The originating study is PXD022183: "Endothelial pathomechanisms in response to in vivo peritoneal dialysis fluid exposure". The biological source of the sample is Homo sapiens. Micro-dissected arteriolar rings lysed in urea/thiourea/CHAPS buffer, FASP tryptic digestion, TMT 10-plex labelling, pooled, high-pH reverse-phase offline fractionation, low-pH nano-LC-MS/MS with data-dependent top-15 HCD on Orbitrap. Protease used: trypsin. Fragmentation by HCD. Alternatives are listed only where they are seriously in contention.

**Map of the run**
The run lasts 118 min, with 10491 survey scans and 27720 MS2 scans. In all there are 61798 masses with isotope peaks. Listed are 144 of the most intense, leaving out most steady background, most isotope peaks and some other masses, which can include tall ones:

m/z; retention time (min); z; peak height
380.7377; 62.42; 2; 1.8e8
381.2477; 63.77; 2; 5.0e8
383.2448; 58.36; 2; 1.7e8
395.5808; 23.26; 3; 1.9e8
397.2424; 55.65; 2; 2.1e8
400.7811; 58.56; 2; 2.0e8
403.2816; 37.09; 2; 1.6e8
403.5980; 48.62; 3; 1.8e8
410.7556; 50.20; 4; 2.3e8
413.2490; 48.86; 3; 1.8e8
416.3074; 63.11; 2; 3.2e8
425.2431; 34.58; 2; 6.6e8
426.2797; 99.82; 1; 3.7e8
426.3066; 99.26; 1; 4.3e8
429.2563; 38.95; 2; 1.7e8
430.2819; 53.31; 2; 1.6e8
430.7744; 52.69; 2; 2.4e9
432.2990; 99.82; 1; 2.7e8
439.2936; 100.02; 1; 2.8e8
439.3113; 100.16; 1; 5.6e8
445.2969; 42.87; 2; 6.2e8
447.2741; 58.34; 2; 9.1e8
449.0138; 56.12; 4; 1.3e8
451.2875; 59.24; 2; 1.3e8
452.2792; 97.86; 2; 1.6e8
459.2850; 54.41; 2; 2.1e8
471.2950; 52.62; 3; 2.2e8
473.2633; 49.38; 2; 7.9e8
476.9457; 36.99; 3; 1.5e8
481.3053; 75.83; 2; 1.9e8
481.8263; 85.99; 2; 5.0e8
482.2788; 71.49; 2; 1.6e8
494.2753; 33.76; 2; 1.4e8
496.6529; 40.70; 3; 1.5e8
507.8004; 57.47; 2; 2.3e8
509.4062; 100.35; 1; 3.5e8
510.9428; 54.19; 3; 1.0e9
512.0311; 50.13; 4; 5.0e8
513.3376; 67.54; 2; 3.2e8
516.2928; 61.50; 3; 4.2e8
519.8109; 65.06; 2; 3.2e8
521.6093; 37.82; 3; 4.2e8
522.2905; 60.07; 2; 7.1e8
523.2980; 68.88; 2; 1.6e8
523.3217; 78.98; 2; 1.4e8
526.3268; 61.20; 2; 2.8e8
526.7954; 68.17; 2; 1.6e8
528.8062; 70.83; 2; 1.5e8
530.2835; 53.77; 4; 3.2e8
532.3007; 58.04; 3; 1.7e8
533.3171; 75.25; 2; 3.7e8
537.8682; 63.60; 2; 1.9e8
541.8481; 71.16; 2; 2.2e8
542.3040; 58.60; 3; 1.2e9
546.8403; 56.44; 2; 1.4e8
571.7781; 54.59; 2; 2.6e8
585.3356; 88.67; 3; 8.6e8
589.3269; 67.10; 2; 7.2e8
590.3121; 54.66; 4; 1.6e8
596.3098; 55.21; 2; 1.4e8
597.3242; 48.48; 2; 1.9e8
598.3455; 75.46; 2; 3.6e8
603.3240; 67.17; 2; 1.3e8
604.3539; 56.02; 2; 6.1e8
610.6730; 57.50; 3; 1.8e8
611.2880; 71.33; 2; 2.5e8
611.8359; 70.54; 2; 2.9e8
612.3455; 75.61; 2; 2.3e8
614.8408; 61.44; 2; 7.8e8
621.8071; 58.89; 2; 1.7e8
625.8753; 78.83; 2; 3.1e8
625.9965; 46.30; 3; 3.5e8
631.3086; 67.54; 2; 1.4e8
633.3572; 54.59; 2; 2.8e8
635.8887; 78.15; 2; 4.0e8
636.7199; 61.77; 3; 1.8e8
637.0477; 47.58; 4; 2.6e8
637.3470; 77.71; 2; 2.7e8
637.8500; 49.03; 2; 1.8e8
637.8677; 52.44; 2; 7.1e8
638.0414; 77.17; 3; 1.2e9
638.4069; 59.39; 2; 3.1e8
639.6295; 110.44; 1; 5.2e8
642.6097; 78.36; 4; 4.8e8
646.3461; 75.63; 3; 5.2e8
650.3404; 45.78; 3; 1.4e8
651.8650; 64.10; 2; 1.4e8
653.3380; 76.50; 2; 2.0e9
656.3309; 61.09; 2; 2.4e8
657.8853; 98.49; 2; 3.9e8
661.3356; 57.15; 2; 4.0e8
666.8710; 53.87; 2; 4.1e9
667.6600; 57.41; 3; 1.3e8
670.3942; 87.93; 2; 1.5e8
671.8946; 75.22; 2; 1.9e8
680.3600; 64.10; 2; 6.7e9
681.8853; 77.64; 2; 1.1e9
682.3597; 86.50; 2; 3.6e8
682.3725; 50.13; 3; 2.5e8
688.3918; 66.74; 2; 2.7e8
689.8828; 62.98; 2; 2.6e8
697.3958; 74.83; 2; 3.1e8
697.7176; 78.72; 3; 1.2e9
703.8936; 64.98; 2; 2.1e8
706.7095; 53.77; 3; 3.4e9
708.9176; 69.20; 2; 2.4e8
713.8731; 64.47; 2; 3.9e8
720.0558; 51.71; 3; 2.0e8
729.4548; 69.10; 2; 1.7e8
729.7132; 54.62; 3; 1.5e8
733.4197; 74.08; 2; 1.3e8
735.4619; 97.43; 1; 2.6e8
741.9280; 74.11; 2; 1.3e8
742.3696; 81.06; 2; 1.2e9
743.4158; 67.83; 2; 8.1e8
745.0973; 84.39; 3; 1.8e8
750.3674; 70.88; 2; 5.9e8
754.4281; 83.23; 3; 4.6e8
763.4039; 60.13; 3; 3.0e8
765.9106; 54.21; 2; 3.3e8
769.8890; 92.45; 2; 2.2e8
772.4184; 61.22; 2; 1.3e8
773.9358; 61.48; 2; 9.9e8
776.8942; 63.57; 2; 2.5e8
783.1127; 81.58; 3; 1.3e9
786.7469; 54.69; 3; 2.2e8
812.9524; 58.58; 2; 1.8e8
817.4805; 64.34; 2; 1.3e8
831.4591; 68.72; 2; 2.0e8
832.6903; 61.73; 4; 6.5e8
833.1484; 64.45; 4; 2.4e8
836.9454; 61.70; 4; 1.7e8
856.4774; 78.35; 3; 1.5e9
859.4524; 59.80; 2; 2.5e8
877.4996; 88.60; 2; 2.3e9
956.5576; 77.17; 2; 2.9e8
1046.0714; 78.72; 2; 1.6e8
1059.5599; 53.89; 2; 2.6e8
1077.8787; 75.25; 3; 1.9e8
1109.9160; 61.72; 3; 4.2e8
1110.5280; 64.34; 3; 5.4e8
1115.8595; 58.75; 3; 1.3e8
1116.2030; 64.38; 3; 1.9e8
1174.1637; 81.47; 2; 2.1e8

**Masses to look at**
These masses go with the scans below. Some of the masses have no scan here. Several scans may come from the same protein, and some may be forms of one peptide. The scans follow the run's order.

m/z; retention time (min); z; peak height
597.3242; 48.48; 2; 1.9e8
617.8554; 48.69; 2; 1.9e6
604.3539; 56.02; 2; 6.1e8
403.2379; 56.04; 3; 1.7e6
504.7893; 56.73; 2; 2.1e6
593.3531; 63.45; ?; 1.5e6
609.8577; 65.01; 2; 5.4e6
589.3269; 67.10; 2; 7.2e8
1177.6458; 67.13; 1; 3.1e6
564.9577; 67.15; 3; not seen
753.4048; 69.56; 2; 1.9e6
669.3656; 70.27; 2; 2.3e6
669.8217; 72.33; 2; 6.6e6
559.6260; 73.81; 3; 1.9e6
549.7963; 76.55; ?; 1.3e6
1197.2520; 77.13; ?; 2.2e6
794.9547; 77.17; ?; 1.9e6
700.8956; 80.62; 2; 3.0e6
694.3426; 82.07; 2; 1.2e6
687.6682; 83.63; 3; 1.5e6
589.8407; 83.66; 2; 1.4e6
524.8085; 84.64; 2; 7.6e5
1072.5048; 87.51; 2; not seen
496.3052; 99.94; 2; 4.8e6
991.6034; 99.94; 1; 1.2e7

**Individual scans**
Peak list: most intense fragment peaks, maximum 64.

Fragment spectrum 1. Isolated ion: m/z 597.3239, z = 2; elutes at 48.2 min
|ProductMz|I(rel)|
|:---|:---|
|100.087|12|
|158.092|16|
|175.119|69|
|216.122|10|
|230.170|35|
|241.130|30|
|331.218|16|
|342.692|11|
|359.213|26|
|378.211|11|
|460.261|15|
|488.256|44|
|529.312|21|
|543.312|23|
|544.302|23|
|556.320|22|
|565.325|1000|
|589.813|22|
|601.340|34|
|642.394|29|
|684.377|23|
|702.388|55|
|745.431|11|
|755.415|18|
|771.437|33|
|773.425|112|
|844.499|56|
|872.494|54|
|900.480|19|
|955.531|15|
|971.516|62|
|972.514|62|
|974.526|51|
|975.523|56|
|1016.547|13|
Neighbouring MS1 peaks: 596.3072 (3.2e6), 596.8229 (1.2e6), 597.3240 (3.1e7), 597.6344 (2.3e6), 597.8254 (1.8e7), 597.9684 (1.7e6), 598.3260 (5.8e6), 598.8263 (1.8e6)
Possible peptides: {"(+229.16)-EELTAVM(+15.99)R": "almost certain"}
What each peak is: y1 at 175.12, b1 at 359.21, b2 at 488.26, b3 at 601.34, b4 at 702.39, b5 at 773.43, b6 at 872.49, y1-NH3 at 158.09, y5-CH4SO at 529.31, y6-CH4SO at 642.39, y7-CH4SO at 771.44, b4-H2O at 684.38, b5-H2O at 755.42, b7-CH4SO at 955.53, a1 at 331.22, a2 at 460.26, a5 at 745.43, a6 at 844.50, precursor-CH4SO^2+ at 565.33, intact tag at 230.17

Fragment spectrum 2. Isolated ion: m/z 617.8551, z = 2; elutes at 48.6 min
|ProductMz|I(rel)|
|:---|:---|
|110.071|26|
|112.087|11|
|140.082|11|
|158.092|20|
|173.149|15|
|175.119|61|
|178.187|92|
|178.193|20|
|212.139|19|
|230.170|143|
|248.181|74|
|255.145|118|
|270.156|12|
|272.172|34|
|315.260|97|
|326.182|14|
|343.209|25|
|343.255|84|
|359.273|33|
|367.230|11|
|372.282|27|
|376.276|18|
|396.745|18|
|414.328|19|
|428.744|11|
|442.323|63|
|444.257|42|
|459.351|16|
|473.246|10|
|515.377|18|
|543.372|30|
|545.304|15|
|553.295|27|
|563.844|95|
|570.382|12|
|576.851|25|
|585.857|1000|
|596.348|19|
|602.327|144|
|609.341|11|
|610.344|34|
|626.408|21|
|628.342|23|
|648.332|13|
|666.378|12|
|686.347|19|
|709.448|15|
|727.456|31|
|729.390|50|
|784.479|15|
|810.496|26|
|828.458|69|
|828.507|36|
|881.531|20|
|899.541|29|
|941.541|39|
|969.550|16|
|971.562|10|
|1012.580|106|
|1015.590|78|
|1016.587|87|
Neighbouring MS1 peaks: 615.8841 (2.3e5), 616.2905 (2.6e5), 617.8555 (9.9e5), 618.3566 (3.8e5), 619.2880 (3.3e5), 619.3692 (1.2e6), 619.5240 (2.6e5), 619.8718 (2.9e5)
Possible peptides: {"(+229.16)-LVTM(+15.99)TTAPR": "almost certain"}
What each peak is: y1 at 175.12, y2 at 272.17, y3 at 343.21, y4 at 444.26, y5 at 545.30, b1 at 343.26, b2 at 442.32, b3 at 543.37, y1-NH3 at 158.09, y2-NH3 at 255.15, y3-NH3 at 326.18, y6-CH4SO at 628.34, y7-CH4SO at 729.39, y8-CH4SO at 828.46, b4-CH4SO at 626.41, b5-CH4SO at 727.46, b6-CH4SO at 828.51, b7-CH4SO at 899.54, a1 at 315.26, a2 at 414.33, a3 at 515.38, precursor-CH4SO^2+ at 585.86, precursor-NH3^2+ at 609.34, imm(R-NH3) at 112.09, intact tag at 230.17

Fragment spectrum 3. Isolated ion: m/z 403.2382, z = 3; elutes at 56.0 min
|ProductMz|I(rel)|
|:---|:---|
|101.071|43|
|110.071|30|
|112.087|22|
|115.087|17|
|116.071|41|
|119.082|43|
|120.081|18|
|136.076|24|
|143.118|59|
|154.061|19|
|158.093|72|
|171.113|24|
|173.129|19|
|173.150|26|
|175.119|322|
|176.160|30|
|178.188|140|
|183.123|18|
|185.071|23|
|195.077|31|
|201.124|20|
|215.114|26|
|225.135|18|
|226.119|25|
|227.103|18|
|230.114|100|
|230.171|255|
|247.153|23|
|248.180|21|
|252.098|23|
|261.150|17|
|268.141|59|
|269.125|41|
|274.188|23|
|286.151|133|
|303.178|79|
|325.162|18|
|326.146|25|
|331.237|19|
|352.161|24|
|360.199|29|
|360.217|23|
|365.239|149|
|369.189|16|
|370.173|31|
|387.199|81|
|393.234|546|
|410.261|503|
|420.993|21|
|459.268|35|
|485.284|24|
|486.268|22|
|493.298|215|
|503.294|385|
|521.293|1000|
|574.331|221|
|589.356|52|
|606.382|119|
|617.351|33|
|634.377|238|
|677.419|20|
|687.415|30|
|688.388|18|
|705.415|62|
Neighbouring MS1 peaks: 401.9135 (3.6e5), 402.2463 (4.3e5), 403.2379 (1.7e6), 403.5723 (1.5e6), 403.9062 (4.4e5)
Possible peptides: {"(+229.16)-YQLAVTQR": "almost certain"}
What each peak is: y1 at 175.12, y2 at 303.18, y4 at 503.29, y5 at 574.33, y6 at 687.42, b1 at 393.23, b2 at 521.29, b3 at 634.38, b4 at 705.42, y1-NH3 at 158.09, y2-NH3 at 286.15, y3-NH3 at 387.20, y4-H2O at 485.28, y4-NH3 at 486.27, b3-NH3 at 617.35, b4-NH3 at 688.39, a1 at 365.24, a2 at 493.30, a3 at 606.38, a4 at 677.42, int AV-CO at 143.12, int AV at 171.11, int VT-CO at 173.13, int VT at 201.12, int TQ at 230.11, imm(Q) at 101.07, imm(R-NH3) at 112.09, imm(Y) at 136.08, intact tag at 230.17

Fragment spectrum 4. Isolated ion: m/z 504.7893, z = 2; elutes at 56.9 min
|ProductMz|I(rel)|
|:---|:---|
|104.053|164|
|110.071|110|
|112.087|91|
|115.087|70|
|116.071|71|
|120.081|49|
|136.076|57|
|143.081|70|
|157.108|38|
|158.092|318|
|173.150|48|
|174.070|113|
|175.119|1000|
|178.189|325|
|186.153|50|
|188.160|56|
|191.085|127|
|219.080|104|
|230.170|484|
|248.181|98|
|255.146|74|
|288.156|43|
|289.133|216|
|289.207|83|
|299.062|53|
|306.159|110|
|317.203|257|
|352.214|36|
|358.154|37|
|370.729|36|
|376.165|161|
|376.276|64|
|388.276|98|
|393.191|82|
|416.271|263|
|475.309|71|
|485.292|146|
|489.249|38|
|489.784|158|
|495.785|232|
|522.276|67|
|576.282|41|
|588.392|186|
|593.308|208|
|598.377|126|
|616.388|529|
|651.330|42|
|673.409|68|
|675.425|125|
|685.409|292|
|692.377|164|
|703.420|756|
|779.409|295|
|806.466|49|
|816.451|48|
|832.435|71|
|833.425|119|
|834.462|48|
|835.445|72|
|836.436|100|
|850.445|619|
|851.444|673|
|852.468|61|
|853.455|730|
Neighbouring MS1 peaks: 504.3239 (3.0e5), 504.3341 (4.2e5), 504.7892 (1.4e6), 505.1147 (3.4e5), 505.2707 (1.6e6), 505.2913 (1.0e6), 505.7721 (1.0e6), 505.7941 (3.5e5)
Possible peptides: {"(+229.16)-SVSLSMR": "highly likely"}
What each peak is: y1 at 175.12, y2 at 306.16, y3 at 393.19, y5 at 593.31, y6 at 692.38, b1 at 317.20, b2 at 416.27, b4 at 616.39, b5 at 703.42, b6 at 834.46, y1-H2O at 157.11, y1-NH3 at 158.09, y2-NH3 at 289.13, y3-NH3 at 376.17, y4-NH3 at 489.25, y5-NH3 at 576.28, y5-H2O^2+ at 288.16, b3-H2O at 485.29, b4-H2O at 598.38, b5-H2O at 685.41, b6-H2O at 816.45, a1 at 289.21, a2 at 388.28, a3 at 475.31, a4 at 588.39, a5 at 675.43, a6 at 806.47, precursor-H2O^2+ at 495.79, int SM-CO at 191.09, int SM at 219.08, imm(M) at 104.05, imm(R-NH3) at 112.09, intact tag at 230.17

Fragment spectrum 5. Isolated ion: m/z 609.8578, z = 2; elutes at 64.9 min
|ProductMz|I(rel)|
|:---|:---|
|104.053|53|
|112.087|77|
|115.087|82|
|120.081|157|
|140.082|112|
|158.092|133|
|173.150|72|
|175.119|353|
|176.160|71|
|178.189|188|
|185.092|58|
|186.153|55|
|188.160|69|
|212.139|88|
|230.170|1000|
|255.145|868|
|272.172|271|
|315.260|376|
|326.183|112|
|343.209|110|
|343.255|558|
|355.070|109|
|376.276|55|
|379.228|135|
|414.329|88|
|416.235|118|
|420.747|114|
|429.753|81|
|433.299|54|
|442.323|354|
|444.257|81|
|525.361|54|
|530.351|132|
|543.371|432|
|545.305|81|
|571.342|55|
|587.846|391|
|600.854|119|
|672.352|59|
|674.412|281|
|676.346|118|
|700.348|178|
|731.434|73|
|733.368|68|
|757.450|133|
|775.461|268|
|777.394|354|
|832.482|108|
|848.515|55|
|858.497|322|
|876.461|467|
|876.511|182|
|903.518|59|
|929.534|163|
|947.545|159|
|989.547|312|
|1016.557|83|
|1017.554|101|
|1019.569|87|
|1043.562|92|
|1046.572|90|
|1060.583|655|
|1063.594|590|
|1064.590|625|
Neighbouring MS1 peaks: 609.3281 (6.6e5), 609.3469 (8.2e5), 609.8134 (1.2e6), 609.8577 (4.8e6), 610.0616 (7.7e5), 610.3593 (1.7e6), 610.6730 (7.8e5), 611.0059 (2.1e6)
Against scan 2, the neutral mass is about 15.99 Da lighter. Shared peaks include scan 2's b1, b2, b3, y1, y2, y3, y4 and y5.
Possible peptides: {"(+229.16)-LVTMTTAPR": "almost certain"}
What each peak is: y1 at 175.12, y2 at 272.17, y3 at 343.21, y4 at 444.26, y5 at 545.31, y6 at 676.35, y7 at 777.39, y8 at 876.46, b1 at 343.26, b2 at 442.32, b3 at 543.37, b4 at 674.41, b5 at 775.46, b6 at 876.51, b7 at 947.55, y1-NH3 at 158.09, y2-NH3 at 255.15, y3-NH3 at 326.18, b3-H2O at 525.36, b5-H2O at 757.45, b6-H2O at 858.50, b7-H2O at 929.53, a1 at 315.26, a2 at 414.33, a6 at 848.52, precursor-H2O^2+ at 600.85, imm(M) at 104.05, imm(R-NH3) at 112.09, intact tag at 230.17

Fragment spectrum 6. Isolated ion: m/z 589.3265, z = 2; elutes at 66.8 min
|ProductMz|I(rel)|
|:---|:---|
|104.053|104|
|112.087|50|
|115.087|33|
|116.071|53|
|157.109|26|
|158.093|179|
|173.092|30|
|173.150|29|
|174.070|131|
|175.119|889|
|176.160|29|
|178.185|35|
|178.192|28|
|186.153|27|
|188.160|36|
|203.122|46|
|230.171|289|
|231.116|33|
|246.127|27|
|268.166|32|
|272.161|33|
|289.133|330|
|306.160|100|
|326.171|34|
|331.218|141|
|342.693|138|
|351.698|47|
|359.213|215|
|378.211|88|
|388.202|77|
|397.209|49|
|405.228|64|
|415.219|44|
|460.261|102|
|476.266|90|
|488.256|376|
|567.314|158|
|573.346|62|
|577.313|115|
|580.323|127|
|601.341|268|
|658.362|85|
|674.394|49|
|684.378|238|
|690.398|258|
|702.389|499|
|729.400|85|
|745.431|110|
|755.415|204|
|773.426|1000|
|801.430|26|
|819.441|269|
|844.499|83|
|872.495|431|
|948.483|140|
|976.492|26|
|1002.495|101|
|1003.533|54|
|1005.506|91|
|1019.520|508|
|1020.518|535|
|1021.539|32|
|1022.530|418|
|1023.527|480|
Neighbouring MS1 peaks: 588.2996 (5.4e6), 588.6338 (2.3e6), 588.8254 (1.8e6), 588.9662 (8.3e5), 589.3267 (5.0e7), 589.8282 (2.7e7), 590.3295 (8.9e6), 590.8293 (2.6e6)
Against scan 1, this peptide measures about 15.99 Da lighter. Recurring here: that scan's b1, b2, b3, b4, b5, b6 and y1.
Possible peptides: {"(+229.16)-EELTAVMR": "almost certain"}
What each peak is: y1 at 175.12, y2 at 306.16, y3 at 405.23, y4 at 476.27, y5 at 577.31, y6 at 690.40, y7 at 819.44, b1 at 359.21, b2 at 488.26, b3 at 601.34, b4 at 702.39, b5 at 773.43, b6 at 872.50, b7 at 1003.53, y1-H2O at 157.11, y1-NH3 at 158.09, y2-NH3 at 289.13, y3-NH3 at 388.20, y7-H2O at 801.43, b4-H2O at 684.38, b5-H2O at 755.42, a1 at 331.22, a2 at 460.26, a3 at 573.35, a4 at 674.39, a5 at 745.43, a6 at 844.50, precursor-H2O^2+ at 580.32, int TA at 173.09, int VM-CO at 203.12, int VM at 231.12, int TAV at 272.16, int ELTA at 415.22, imm(M) at 104.05, imm(R-NH3) at 112.09, intact tag at 230.17

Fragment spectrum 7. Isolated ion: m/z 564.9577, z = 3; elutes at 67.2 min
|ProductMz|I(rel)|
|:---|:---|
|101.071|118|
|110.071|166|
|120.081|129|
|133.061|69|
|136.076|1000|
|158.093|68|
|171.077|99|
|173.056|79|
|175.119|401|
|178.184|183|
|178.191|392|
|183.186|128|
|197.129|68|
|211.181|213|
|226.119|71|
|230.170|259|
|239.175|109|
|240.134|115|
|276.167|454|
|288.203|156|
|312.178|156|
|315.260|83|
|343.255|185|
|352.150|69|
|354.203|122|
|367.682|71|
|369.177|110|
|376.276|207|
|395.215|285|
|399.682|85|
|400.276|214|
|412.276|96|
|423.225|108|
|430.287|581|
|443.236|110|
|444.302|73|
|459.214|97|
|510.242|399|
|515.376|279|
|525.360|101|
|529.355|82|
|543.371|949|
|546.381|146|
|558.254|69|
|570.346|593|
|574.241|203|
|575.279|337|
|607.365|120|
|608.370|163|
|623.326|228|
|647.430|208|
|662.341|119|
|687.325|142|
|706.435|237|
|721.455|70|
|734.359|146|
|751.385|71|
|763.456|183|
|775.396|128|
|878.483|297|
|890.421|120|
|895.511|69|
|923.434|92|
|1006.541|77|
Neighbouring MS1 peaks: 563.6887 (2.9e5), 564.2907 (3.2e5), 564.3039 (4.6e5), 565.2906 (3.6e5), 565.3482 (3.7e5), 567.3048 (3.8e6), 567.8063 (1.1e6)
Possible peptides: {"(+229.16)-LSLYGDQIDM(+15.99)HR": "almost certain"}
What each peak is: y1 at 175.12, y2 at 312.18, y3 at 459.21, y4 at 574.24, y5 at 687.33, b1 at 343.26, b2 at 430.29, b3 at 543.37, b4 at 706.44, b5 at 763.46, b6 at 878.48, b7 at 1006.54, y1-NH3 at 158.09, y3-CH4SO at 395.22, y4-CH4SO at 510.24, y5-CH4SO at 623.33, y6-CH4SO at 751.39, y6-NH3^2+ at 399.68, y8-CH4SO at 923.43, b2-H2O at 412.28, b3-H2O at 525.36, a1 at 315.26, a3 at 515.38, int GD at 173.06, imm(Q) at 101.07, imm(H) at 110.07, imm(Y) at 136.08, intact tag at 230.17

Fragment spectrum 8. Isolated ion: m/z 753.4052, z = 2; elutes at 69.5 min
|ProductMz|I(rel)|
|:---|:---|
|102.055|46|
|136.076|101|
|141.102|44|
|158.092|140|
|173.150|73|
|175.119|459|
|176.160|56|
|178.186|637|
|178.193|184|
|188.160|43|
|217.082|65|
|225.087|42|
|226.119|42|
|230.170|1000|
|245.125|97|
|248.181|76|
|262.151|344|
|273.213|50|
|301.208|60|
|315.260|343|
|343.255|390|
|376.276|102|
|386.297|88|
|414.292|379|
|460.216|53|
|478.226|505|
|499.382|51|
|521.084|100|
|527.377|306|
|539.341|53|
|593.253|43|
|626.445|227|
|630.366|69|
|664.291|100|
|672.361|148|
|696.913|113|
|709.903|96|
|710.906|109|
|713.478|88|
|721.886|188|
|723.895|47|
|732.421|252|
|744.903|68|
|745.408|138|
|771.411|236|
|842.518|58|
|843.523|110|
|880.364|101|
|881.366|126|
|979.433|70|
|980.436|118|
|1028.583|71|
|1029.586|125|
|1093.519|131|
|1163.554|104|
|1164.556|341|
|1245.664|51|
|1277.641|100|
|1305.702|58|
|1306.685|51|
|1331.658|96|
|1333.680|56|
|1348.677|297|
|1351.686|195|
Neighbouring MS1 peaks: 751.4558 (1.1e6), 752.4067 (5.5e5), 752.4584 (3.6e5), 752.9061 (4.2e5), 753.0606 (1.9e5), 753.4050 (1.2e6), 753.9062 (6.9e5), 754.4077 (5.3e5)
Possible peptides: {"(+229.16)-IALVSEADSESR": "almost certain"}
What each peak is: y1 at 175.12, y2 at 262.15, y4 at 478.23, y5 at 593.25, y6 at 664.29, y8 at 880.36, y9 at 979.43, y11 at 1163.55, b1 at 343.26, b2 at 414.29, b3 at 527.38, b4 at 626.45, b5 at 713.48, b6 at 842.52, b8 at 1028.58, y1-NH3 at 158.09, y2-NH3 at 245.13, y4-H2O at 460.22, a1 at 315.26, a2 at 386.30, a3 at 499.38, int SE at 217.08, imm(E) at 102.06, intact tag at 230.17

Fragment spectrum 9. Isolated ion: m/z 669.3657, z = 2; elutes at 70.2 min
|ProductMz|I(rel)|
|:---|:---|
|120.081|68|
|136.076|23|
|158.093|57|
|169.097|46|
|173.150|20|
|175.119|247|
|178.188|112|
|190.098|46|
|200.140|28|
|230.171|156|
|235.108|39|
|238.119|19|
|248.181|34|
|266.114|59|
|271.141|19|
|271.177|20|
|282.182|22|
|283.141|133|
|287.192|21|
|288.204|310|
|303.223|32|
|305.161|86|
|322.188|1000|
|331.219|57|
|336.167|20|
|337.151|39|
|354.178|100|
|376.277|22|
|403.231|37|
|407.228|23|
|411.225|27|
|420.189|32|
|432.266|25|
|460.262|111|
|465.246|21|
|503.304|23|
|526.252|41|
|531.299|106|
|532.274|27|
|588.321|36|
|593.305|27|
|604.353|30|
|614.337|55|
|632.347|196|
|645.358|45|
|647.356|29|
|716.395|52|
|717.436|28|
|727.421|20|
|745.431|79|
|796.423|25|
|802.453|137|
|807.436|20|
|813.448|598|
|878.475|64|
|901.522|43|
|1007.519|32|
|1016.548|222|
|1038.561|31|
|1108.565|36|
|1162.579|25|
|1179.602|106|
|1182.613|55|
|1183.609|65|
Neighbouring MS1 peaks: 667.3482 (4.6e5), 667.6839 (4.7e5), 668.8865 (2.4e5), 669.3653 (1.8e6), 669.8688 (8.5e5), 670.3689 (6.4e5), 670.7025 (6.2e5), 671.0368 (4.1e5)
Possible peptides: {"(+229.16)-TEATIGVDFR": "almost certain"}
What each peak is: y1 at 175.12, y2 at 322.19, y5 at 593.31, y7 at 807.44, y8 at 878.48, y9 at 1007.52, b1 at 331.22, b2 at 460.26, b3 at 531.30, b4 at 632.35, b5 at 745.43, b6 at 802.45, b7 at 901.52, b8 at 1016.55, y1-NH3 at 158.09, y2-NH3 at 305.16, y3-NH3 at 420.19, b4-H2O at 614.34, b5-H2O at 727.42, a1 at 303.22, a2 at 432.27, a3 at 503.30, a4 at 604.35, a5 at 717.44, imm(F) at 120.08, intact tag at 230.17

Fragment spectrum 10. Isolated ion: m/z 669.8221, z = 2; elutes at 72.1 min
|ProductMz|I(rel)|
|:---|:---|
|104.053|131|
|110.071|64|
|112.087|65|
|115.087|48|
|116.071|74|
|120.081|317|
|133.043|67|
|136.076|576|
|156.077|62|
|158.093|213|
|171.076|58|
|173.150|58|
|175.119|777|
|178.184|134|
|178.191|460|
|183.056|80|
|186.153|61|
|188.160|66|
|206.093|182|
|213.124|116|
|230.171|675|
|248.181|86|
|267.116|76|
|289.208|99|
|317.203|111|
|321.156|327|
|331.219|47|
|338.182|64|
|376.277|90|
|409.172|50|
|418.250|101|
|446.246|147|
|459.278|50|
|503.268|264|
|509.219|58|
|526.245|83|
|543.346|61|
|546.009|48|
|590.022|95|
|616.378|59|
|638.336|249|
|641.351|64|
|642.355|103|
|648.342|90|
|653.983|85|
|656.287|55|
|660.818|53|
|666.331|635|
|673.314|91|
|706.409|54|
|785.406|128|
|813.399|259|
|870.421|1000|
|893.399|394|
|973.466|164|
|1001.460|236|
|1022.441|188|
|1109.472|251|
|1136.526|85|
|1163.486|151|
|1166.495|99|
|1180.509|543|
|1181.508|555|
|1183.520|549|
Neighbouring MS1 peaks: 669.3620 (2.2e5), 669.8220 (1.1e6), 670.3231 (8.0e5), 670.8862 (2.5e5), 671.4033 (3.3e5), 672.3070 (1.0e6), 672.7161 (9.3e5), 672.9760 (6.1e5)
Possible peptides: {"(+229.16)-SEGYFGMYR": "almost certain"}
What each peak is: y1 at 175.12, y2 at 338.18, y4 at 526.25, y5 at 673.31, y7 at 893.40, y8 at 1022.44, b1 at 317.20, b2 at 446.25, b3 at 503.27, b4 at 666.33, b5 at 813.40, b6 at 870.42, b7 at 1001.46, y1-NH3 at 158.09, y2-NH3 at 321.16, y4-NH3 at 509.22, y5-NH3 at 656.29, a1 at 289.21, a2 at 418.25, a4 at 638.34, a5 at 785.41, a7 at 973.47, precursor-H2O^2+ at 660.82, imm(M) at 104.05, imm(R-NH3) at 112.09, imm(F) at 120.08, imm(Y) at 136.08, intact tag at 230.17

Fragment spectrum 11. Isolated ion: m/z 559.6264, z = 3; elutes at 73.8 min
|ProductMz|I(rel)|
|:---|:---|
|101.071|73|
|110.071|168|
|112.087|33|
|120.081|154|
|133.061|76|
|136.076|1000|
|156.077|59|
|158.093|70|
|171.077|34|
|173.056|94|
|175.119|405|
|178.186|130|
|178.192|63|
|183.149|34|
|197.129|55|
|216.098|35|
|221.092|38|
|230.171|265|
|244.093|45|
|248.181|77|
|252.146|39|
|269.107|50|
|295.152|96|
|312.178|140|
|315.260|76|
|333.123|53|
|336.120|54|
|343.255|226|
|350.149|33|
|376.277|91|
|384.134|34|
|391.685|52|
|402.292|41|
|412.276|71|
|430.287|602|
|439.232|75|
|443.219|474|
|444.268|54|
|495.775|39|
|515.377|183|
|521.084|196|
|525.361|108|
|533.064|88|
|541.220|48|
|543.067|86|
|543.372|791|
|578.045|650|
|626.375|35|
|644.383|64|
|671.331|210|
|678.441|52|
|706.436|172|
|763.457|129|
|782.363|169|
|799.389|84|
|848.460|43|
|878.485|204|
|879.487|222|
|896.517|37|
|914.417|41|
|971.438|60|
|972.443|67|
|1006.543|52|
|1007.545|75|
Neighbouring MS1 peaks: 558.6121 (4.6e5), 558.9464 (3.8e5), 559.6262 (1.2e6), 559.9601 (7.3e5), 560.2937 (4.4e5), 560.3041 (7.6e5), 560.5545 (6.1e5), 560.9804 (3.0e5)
Relative to scan 7, this peptide measures about 15.99 Da lighter. The peaks in common include that scan's b2, b3, b4, b5, b6, b7, y1 and y2. Moved by the same mass: scan 7's y3 to 443.22, y5 to 671.33.
Possible peptides: {"(+229.16)-LSLYGDQIDMHR": "almost certain"}
What each peak is: y1 at 175.12, y2 at 312.18, y3 at 443.22, y5 at 671.33, y6 at 799.39, y7 at 914.42, y8 at 971.44, b1 at 343.26, b2 at 430.29, b3 at 543.37, b4 at 706.44, b5 at 763.46, b6 at 878.49, b7 at 1006.54, y1-NH3 at 158.09, y2-NH3 at 295.15, y4-NH3 at 541.22, y6-NH3 at 782.36, y6-NH3^2+ at 391.69, b2-H2O at 412.28, b3-H2O at 525.36, a1 at 315.26, a2 at 402.29, a3 at 515.38, a4 at 678.44, int GD at 173.06, int DQ-CO at 216.10, int YG at 221.09, int DQ at 244.09, int MH at 269.11, int YGD at 336.12, int DMH at 384.13, imm(Q) at 101.07, imm(H) at 110.07, imm(R-NH3) at 112.09, imm(Y) at 136.08, intact tag at 230.17, b6 iso1 at 879.49, y8 iso1 at 972.44

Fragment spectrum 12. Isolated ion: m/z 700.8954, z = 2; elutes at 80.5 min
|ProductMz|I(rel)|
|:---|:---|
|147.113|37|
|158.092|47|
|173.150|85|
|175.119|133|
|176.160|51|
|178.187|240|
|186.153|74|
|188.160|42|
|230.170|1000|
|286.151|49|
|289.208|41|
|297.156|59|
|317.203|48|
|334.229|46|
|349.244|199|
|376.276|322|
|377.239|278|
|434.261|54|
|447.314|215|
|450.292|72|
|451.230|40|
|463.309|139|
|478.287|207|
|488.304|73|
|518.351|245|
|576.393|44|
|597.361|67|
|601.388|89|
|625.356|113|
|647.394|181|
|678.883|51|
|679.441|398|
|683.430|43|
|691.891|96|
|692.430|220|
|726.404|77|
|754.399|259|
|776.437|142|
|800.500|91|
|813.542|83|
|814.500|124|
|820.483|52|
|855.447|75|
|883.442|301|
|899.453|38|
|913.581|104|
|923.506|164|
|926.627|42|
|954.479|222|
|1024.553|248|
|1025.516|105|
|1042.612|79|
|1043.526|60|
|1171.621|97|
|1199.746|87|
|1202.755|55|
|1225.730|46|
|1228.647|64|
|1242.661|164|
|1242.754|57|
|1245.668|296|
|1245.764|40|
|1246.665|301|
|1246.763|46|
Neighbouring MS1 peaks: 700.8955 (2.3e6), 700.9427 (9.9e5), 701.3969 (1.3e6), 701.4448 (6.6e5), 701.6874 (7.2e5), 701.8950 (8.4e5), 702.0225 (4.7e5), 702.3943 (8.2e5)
Possible peptides: {"(+229.16)-FTFEEAAK(+229.16)": "almost certain"}
What each peak is: y1 at 376.28, y2 at 447.31, y3 at 518.35, y4 at 647.39, y5 at 776.44, y6 at 923.51, y7 at 1024.55, b1 at 377.24, b2 at 478.29, b3 at 625.36, b4 at 754.40, b5 at 883.44, b6 at 954.48, b7 at 1025.52, a1 at 349.24, a2 at 450.29, a3 at 597.36, a4 at 726.40, a5 at 855.45, precursor-H2O^2+ at 691.89, intact tag at 230.17

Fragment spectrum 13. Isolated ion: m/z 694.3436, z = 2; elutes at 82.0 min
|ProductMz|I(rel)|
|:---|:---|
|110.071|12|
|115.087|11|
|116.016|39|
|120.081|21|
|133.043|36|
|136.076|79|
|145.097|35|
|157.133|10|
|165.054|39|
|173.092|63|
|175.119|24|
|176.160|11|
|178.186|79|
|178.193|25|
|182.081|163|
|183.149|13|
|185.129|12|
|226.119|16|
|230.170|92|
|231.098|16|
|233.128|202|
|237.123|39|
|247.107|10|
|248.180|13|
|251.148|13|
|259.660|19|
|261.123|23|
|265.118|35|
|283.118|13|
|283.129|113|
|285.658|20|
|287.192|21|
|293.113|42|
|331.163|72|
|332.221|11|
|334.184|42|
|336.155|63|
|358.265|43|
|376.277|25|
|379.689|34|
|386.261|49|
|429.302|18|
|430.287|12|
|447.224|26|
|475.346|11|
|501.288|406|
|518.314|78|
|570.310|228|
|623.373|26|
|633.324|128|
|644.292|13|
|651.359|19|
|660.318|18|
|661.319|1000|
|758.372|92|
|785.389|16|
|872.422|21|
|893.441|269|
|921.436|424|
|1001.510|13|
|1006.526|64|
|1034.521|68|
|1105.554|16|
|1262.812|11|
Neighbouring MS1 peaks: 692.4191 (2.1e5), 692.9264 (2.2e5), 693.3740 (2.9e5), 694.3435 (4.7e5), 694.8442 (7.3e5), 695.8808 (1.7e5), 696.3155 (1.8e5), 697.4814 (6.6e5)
Possible peptides: {"(+229.16)-GVDC(+57.02)PYLATY": "almost certain"}
What each peak is: y1 at 182.08, y2 at 283.13, b1 at 287.19, b2 at 386.26, b3 at 501.29, b4 at 661.32, b5 at 758.37, b6 at 921.44, b7 at 1034.52, b8 at 1105.55, y2-H2O at 265.12, y3-H2O at 336.16, a2 at 358.27, a4 at 633.32, a6 at 893.44, a7 at 1006.53, int AT-CO at 145.10, int LA-CO at 157.13, int AT at 173.09, int LA at 185.13, int PY-CO at 233.13, int PY at 261.12, imm(C(cam)) at 133.04, imm(Y) at 136.08, intact tag at 230.17

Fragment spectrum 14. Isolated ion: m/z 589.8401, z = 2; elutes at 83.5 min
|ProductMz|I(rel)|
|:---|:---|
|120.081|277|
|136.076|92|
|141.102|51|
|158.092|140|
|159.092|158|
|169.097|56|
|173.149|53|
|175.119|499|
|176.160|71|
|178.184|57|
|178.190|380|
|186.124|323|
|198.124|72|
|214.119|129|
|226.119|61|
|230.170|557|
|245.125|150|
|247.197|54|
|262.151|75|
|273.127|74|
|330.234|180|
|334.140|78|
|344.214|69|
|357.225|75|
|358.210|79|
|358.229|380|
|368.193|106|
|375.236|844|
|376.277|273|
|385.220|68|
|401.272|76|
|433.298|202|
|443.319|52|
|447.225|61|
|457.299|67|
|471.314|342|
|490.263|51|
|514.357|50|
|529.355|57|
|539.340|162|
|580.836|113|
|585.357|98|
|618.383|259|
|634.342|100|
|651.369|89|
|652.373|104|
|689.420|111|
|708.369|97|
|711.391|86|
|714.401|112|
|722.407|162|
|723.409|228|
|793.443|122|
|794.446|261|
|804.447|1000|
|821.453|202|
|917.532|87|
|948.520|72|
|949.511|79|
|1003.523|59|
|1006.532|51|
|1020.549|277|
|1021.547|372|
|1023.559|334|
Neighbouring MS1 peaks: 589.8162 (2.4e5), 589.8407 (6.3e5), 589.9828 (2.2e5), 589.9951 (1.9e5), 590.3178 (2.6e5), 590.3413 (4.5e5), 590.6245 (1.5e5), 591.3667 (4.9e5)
Possible peptides: {"(+229.16)-QLFADLSR": "almost certain"}
What each peak is: y1 at 175.12, y2 at 262.15, y3 at 375.24, y4 at 490.26, y6 at 708.37, y7 at 821.45, b1 at 358.23, b2 at 471.31, b3 at 618.38, b4 at 689.42, b5 at 804.45, b6 at 917.53, y1-NH3 at 158.09, y2-NH3 at 245.13, y3-H2O at 357.23, y3-NH3 at 358.21, a1 at 330.23, a2 at 443.32, precursor-H2O^2+ at 580.84, int FAD at 334.14, int LFAD at 447.23, imm(F) at 120.08, intact tag at 230.17

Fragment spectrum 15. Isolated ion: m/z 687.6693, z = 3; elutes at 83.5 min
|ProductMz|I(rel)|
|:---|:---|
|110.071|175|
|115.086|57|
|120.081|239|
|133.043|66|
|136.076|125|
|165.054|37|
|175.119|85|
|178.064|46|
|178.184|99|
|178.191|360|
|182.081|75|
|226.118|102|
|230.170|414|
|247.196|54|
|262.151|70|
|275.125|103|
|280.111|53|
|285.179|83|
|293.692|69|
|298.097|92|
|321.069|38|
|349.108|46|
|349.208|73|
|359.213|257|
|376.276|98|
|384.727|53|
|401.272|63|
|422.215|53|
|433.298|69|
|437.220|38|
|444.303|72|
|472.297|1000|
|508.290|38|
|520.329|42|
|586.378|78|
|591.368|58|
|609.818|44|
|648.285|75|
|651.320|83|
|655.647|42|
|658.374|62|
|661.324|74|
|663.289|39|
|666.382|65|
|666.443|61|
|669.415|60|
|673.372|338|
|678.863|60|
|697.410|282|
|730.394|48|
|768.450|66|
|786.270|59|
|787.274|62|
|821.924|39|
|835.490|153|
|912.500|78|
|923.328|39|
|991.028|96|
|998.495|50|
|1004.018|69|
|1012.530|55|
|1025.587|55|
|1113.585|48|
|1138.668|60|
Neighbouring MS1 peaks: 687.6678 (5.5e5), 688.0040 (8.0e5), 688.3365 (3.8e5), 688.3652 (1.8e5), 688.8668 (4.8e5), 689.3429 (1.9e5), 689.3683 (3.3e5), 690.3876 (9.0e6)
Possible peptides: {"(+229.16)-ELPQASGLLHHC(+57.02)C(+57.02)FY": "almost certain"}
What each peak is: y1 at 182.08, y5 at 786.27, y6 at 923.33, b1 at 359.21, b2 at 472.30, b4 at 697.41, b5 at 768.45, b7 at 912.50, b8 at 1025.59, b9 at 1138.67, a2 at 444.30, a4 at 669.42, imm(H) at 110.07, imm(F) at 120.08, imm(C(cam)) at 133.04, imm(Y) at 136.08, intact tag at 230.17

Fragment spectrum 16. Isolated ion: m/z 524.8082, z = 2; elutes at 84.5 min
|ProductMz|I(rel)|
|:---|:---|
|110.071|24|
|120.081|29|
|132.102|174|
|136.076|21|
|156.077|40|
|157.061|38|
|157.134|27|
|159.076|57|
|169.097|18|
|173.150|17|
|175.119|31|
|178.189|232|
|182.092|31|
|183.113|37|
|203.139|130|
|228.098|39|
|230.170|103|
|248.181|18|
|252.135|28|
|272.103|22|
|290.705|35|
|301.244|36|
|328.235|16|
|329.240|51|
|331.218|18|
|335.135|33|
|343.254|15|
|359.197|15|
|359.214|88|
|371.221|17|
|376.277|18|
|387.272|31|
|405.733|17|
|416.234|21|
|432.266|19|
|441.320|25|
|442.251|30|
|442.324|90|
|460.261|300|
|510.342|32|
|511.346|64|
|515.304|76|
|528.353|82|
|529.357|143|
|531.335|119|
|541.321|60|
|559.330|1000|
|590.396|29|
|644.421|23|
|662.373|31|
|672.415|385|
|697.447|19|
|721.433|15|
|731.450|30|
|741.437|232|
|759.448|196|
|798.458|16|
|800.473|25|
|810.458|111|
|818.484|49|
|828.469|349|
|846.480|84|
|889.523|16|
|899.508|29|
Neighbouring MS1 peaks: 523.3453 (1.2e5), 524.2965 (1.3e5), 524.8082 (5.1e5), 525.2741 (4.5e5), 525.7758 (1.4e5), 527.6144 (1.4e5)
Possible peptides: {"(+229.16)-ETVLSSAL": "almost certain"}
What each peak is: y1 at 132.10, y2 at 203.14, b1 at 359.21, b2 at 460.26, b3 at 559.33, b4 at 672.42, b5 at 759.45, b6 at 846.48, y4-H2O at 359.20, b2-H2O at 442.25, b3-H2O at 541.32, b5-H2O at 741.44, b6-H2O at 828.47, b7-H2O at 899.51, a1 at 331.22, a2 at 432.27, a3 at 531.34, a4 at 644.42, a5 at 731.45, a6 at 818.48, int SA at 159.08, intact tag at 230.17

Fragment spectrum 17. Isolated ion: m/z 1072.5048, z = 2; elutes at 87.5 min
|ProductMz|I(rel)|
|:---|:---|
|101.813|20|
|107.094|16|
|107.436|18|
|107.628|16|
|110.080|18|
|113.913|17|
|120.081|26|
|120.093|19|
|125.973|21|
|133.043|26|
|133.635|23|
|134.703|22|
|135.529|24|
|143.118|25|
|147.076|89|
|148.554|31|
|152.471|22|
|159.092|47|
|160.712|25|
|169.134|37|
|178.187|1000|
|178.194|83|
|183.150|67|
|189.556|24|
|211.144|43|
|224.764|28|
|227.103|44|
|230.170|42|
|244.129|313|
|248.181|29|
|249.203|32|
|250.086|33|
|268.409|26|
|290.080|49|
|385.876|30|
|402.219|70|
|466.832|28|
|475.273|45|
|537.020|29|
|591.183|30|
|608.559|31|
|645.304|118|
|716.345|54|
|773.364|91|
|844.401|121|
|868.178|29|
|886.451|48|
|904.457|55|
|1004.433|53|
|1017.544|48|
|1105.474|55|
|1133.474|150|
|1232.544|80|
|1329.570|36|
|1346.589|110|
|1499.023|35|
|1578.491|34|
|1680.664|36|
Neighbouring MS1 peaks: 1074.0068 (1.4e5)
Possible peptides: {"(+229.16)-GDQDAGAC(+57.02)EVNPLAC(+57.02)LPQ": "almost certain"}
What each peak is: y1 at 147.08, y2 at 244.13, b2 at 402.22, b4 at 645.30, b5 at 716.35, b6 at 773.36, b7 at 844.40, b8 at 1004.43, b9 at 1133.47, b10 at 1232.54, b11 at 1346.59, y2-NH3 at 227.10, b11-NH3 at 1329.57, a9 at 1105.47, imm(C(cam)) at 133.04, intact tag at 230.17

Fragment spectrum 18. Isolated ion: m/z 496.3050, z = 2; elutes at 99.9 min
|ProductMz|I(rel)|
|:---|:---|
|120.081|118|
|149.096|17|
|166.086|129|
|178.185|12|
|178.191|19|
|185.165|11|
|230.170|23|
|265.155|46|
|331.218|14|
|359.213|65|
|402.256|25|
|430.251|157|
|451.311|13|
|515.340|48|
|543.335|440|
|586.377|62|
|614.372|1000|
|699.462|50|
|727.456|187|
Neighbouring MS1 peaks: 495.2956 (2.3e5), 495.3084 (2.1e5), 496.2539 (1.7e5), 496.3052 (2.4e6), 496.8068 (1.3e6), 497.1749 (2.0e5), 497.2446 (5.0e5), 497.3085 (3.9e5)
Possible peptides: {"(+229.16)-EALAIVF": "almost certain"}
What each peak is: y1 at 166.09, y2 at 265.16, b1 at 359.21, b2 at 430.25, b3 at 543.34, b4 at 614.37, b5 at 727.46, a1 at 331.22, a2 at 402.26, a3 at 515.34, a4 at 586.38, a5 at 699.46, imm(F) at 120.08, intact tag at 230.17

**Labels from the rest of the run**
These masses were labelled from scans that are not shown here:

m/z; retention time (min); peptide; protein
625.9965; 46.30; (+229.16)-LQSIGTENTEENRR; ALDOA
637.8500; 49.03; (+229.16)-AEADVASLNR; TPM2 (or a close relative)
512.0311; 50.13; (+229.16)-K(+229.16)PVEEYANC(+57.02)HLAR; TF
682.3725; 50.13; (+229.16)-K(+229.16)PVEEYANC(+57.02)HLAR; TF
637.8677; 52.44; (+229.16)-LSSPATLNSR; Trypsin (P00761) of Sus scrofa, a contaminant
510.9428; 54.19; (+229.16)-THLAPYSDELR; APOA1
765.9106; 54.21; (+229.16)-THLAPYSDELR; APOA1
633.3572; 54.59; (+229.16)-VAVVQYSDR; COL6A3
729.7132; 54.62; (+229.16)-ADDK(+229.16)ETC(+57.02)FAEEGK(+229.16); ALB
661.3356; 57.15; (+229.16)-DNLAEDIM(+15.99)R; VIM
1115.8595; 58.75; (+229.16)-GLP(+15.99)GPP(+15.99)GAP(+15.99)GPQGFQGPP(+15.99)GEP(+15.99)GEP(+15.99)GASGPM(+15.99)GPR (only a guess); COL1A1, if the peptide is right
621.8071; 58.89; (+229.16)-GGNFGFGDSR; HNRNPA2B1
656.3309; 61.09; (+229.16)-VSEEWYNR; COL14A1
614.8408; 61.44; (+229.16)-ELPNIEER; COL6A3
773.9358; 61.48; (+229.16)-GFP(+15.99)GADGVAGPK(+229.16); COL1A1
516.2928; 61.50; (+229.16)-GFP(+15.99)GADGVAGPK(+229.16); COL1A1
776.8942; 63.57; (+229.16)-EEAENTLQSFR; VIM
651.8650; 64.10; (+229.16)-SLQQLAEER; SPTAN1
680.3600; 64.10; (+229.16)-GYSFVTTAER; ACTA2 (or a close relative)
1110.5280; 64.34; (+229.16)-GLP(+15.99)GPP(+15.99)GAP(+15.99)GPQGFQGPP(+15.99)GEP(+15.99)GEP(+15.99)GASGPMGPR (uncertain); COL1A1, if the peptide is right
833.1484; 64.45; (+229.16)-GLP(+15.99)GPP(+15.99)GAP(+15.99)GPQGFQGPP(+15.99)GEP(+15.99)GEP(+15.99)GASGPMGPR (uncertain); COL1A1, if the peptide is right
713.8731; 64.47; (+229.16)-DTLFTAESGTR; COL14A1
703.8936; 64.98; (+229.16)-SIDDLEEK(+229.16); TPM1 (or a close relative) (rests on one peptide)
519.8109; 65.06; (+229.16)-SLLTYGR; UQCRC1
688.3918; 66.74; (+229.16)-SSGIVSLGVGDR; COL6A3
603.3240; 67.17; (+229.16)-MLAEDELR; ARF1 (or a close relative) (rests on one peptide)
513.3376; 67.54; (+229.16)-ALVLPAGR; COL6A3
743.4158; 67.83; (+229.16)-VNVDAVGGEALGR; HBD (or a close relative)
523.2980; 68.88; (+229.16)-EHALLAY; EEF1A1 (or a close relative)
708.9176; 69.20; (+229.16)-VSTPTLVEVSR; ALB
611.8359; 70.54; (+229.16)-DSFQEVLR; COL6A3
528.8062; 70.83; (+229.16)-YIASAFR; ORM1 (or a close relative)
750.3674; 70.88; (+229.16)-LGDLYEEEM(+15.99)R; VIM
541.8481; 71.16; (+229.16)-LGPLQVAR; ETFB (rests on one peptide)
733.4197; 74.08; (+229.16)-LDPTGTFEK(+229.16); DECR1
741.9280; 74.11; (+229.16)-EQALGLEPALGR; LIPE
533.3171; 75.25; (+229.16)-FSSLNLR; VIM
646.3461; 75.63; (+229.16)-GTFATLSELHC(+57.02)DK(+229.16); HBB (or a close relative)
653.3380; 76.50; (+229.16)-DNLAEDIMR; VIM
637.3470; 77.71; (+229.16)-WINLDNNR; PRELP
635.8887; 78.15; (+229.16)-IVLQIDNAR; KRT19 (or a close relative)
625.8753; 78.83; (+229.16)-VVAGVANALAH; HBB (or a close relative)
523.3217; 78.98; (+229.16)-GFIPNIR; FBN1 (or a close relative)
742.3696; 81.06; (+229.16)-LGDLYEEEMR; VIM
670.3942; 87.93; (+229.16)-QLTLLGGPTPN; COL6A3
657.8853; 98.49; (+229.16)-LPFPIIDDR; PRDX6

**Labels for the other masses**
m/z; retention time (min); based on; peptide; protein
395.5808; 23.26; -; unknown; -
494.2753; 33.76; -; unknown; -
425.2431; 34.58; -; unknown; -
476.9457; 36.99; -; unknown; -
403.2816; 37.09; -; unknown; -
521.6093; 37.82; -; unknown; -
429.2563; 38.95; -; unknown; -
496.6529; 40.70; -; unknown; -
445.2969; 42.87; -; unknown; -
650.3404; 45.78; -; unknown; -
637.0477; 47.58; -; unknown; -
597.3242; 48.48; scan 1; (+229.16)-EELTAVM(+15.99)R; AOC3 (or a close relative)
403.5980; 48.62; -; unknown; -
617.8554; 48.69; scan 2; (+229.16)-LVTM(+15.99)TTAPR; AOC3
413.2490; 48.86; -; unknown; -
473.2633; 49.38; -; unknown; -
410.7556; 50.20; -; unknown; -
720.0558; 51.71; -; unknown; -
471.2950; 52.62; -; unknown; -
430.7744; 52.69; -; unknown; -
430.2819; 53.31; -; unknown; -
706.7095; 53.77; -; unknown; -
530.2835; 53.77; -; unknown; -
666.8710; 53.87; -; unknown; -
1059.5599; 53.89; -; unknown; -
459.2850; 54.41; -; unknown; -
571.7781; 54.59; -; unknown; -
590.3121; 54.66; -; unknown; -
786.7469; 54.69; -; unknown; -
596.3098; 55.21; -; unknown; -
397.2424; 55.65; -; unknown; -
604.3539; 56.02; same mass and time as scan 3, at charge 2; (+229.16)-YQLAVTQR; AOC3
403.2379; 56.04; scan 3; (+229.16)-YQLAVTQR; AOC3
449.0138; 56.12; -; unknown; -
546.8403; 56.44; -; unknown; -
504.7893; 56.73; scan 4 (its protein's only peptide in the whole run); (+229.16)-SVSLSMR; BNIP3L (rests on one peptide)
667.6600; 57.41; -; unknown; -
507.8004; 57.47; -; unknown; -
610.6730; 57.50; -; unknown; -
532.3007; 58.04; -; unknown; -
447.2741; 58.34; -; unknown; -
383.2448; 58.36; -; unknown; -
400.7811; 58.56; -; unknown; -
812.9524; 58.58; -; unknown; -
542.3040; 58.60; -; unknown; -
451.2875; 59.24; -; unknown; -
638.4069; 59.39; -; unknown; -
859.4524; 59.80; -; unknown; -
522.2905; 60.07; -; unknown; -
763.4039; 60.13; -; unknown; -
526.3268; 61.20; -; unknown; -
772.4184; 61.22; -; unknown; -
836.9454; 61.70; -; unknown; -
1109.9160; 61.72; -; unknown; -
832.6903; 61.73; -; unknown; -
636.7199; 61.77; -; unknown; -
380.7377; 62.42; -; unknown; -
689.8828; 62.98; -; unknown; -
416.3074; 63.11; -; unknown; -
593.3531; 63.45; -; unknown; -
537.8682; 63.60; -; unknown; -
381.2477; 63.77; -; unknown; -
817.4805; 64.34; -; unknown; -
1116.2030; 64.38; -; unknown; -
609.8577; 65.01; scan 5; (+229.16)-LVTMTTAPR; AOC3
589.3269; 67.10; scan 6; (+229.16)-EELTAVMR; AOC3 (or a close relative)
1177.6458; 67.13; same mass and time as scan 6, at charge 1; (+229.16)-EELTAVMR; AOC3 (or a close relative)
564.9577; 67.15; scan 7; (+229.16)-LSLYGDQIDM(+15.99)HR; ISOC1
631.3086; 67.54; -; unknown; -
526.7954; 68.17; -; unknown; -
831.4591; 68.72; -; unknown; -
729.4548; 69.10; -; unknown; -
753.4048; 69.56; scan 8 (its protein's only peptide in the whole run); (+229.16)-IALVSEADSESR; TMEM63A (rests on one peptide)
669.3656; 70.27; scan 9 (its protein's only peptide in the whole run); (+229.16)-TEATIGVDFR; RAB33B (or a close relative) (rests on one peptide)
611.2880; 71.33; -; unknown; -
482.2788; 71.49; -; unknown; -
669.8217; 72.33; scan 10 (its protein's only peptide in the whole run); (+229.16)-SEGYFGMYR; SLC25A22 (rests on one peptide)
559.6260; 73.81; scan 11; (+229.16)-LSLYGDQIDMHR; ISOC1
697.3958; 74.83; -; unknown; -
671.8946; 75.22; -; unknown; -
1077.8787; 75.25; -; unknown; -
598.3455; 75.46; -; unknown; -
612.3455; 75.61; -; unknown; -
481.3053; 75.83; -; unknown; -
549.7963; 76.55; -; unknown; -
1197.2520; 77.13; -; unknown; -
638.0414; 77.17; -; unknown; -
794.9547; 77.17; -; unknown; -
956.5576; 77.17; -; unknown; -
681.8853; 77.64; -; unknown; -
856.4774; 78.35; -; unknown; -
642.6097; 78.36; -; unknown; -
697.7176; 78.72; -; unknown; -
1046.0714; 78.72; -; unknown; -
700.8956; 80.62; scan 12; (+229.16)-FTFEEAAK(+229.16); VCAN
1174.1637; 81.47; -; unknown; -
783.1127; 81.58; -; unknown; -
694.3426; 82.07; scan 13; (+229.16)-GVDC(+57.02)PYLATY; AOC3
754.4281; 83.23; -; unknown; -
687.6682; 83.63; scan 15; (+229.16)-ELPQASGLLHHC(+57.02)C(+57.02)FY; AOC3
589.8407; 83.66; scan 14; (+229.16)-QLFADLSR; AOC3 (or a close relative)
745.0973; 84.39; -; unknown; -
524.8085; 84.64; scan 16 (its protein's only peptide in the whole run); (+229.16)-ETVLSSAL; COLEC12 (rests on one peptide)
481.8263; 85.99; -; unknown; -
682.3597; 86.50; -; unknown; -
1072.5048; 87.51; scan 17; (+229.16)-GDQDAGAC(+57.02)EVNPLAC(+57.02)LPQ; AOC3
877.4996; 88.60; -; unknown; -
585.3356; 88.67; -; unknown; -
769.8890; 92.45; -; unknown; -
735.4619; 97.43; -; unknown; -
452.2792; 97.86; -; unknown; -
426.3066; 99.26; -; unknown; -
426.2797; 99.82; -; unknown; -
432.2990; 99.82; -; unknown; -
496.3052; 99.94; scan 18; (+229.16)-EALAIVF; AOC3
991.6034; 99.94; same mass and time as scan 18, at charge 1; (+229.16)-EALAIVF; AOC3
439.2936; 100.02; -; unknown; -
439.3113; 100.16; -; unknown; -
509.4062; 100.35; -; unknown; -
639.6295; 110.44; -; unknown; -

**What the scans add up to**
- Scans 1, 2, 3, 5, 6, 13, 14, 15, 17 and 18: 8 peptides of Amine oxidase [copper-containing] 3 (AOC3, Q16853). These scans cover residues 58-73, 123-129, 187-201, 208-216, 401-410, 630-637 and 727-744 of its 763 residues. 2 of the peptides could also come from a close relative.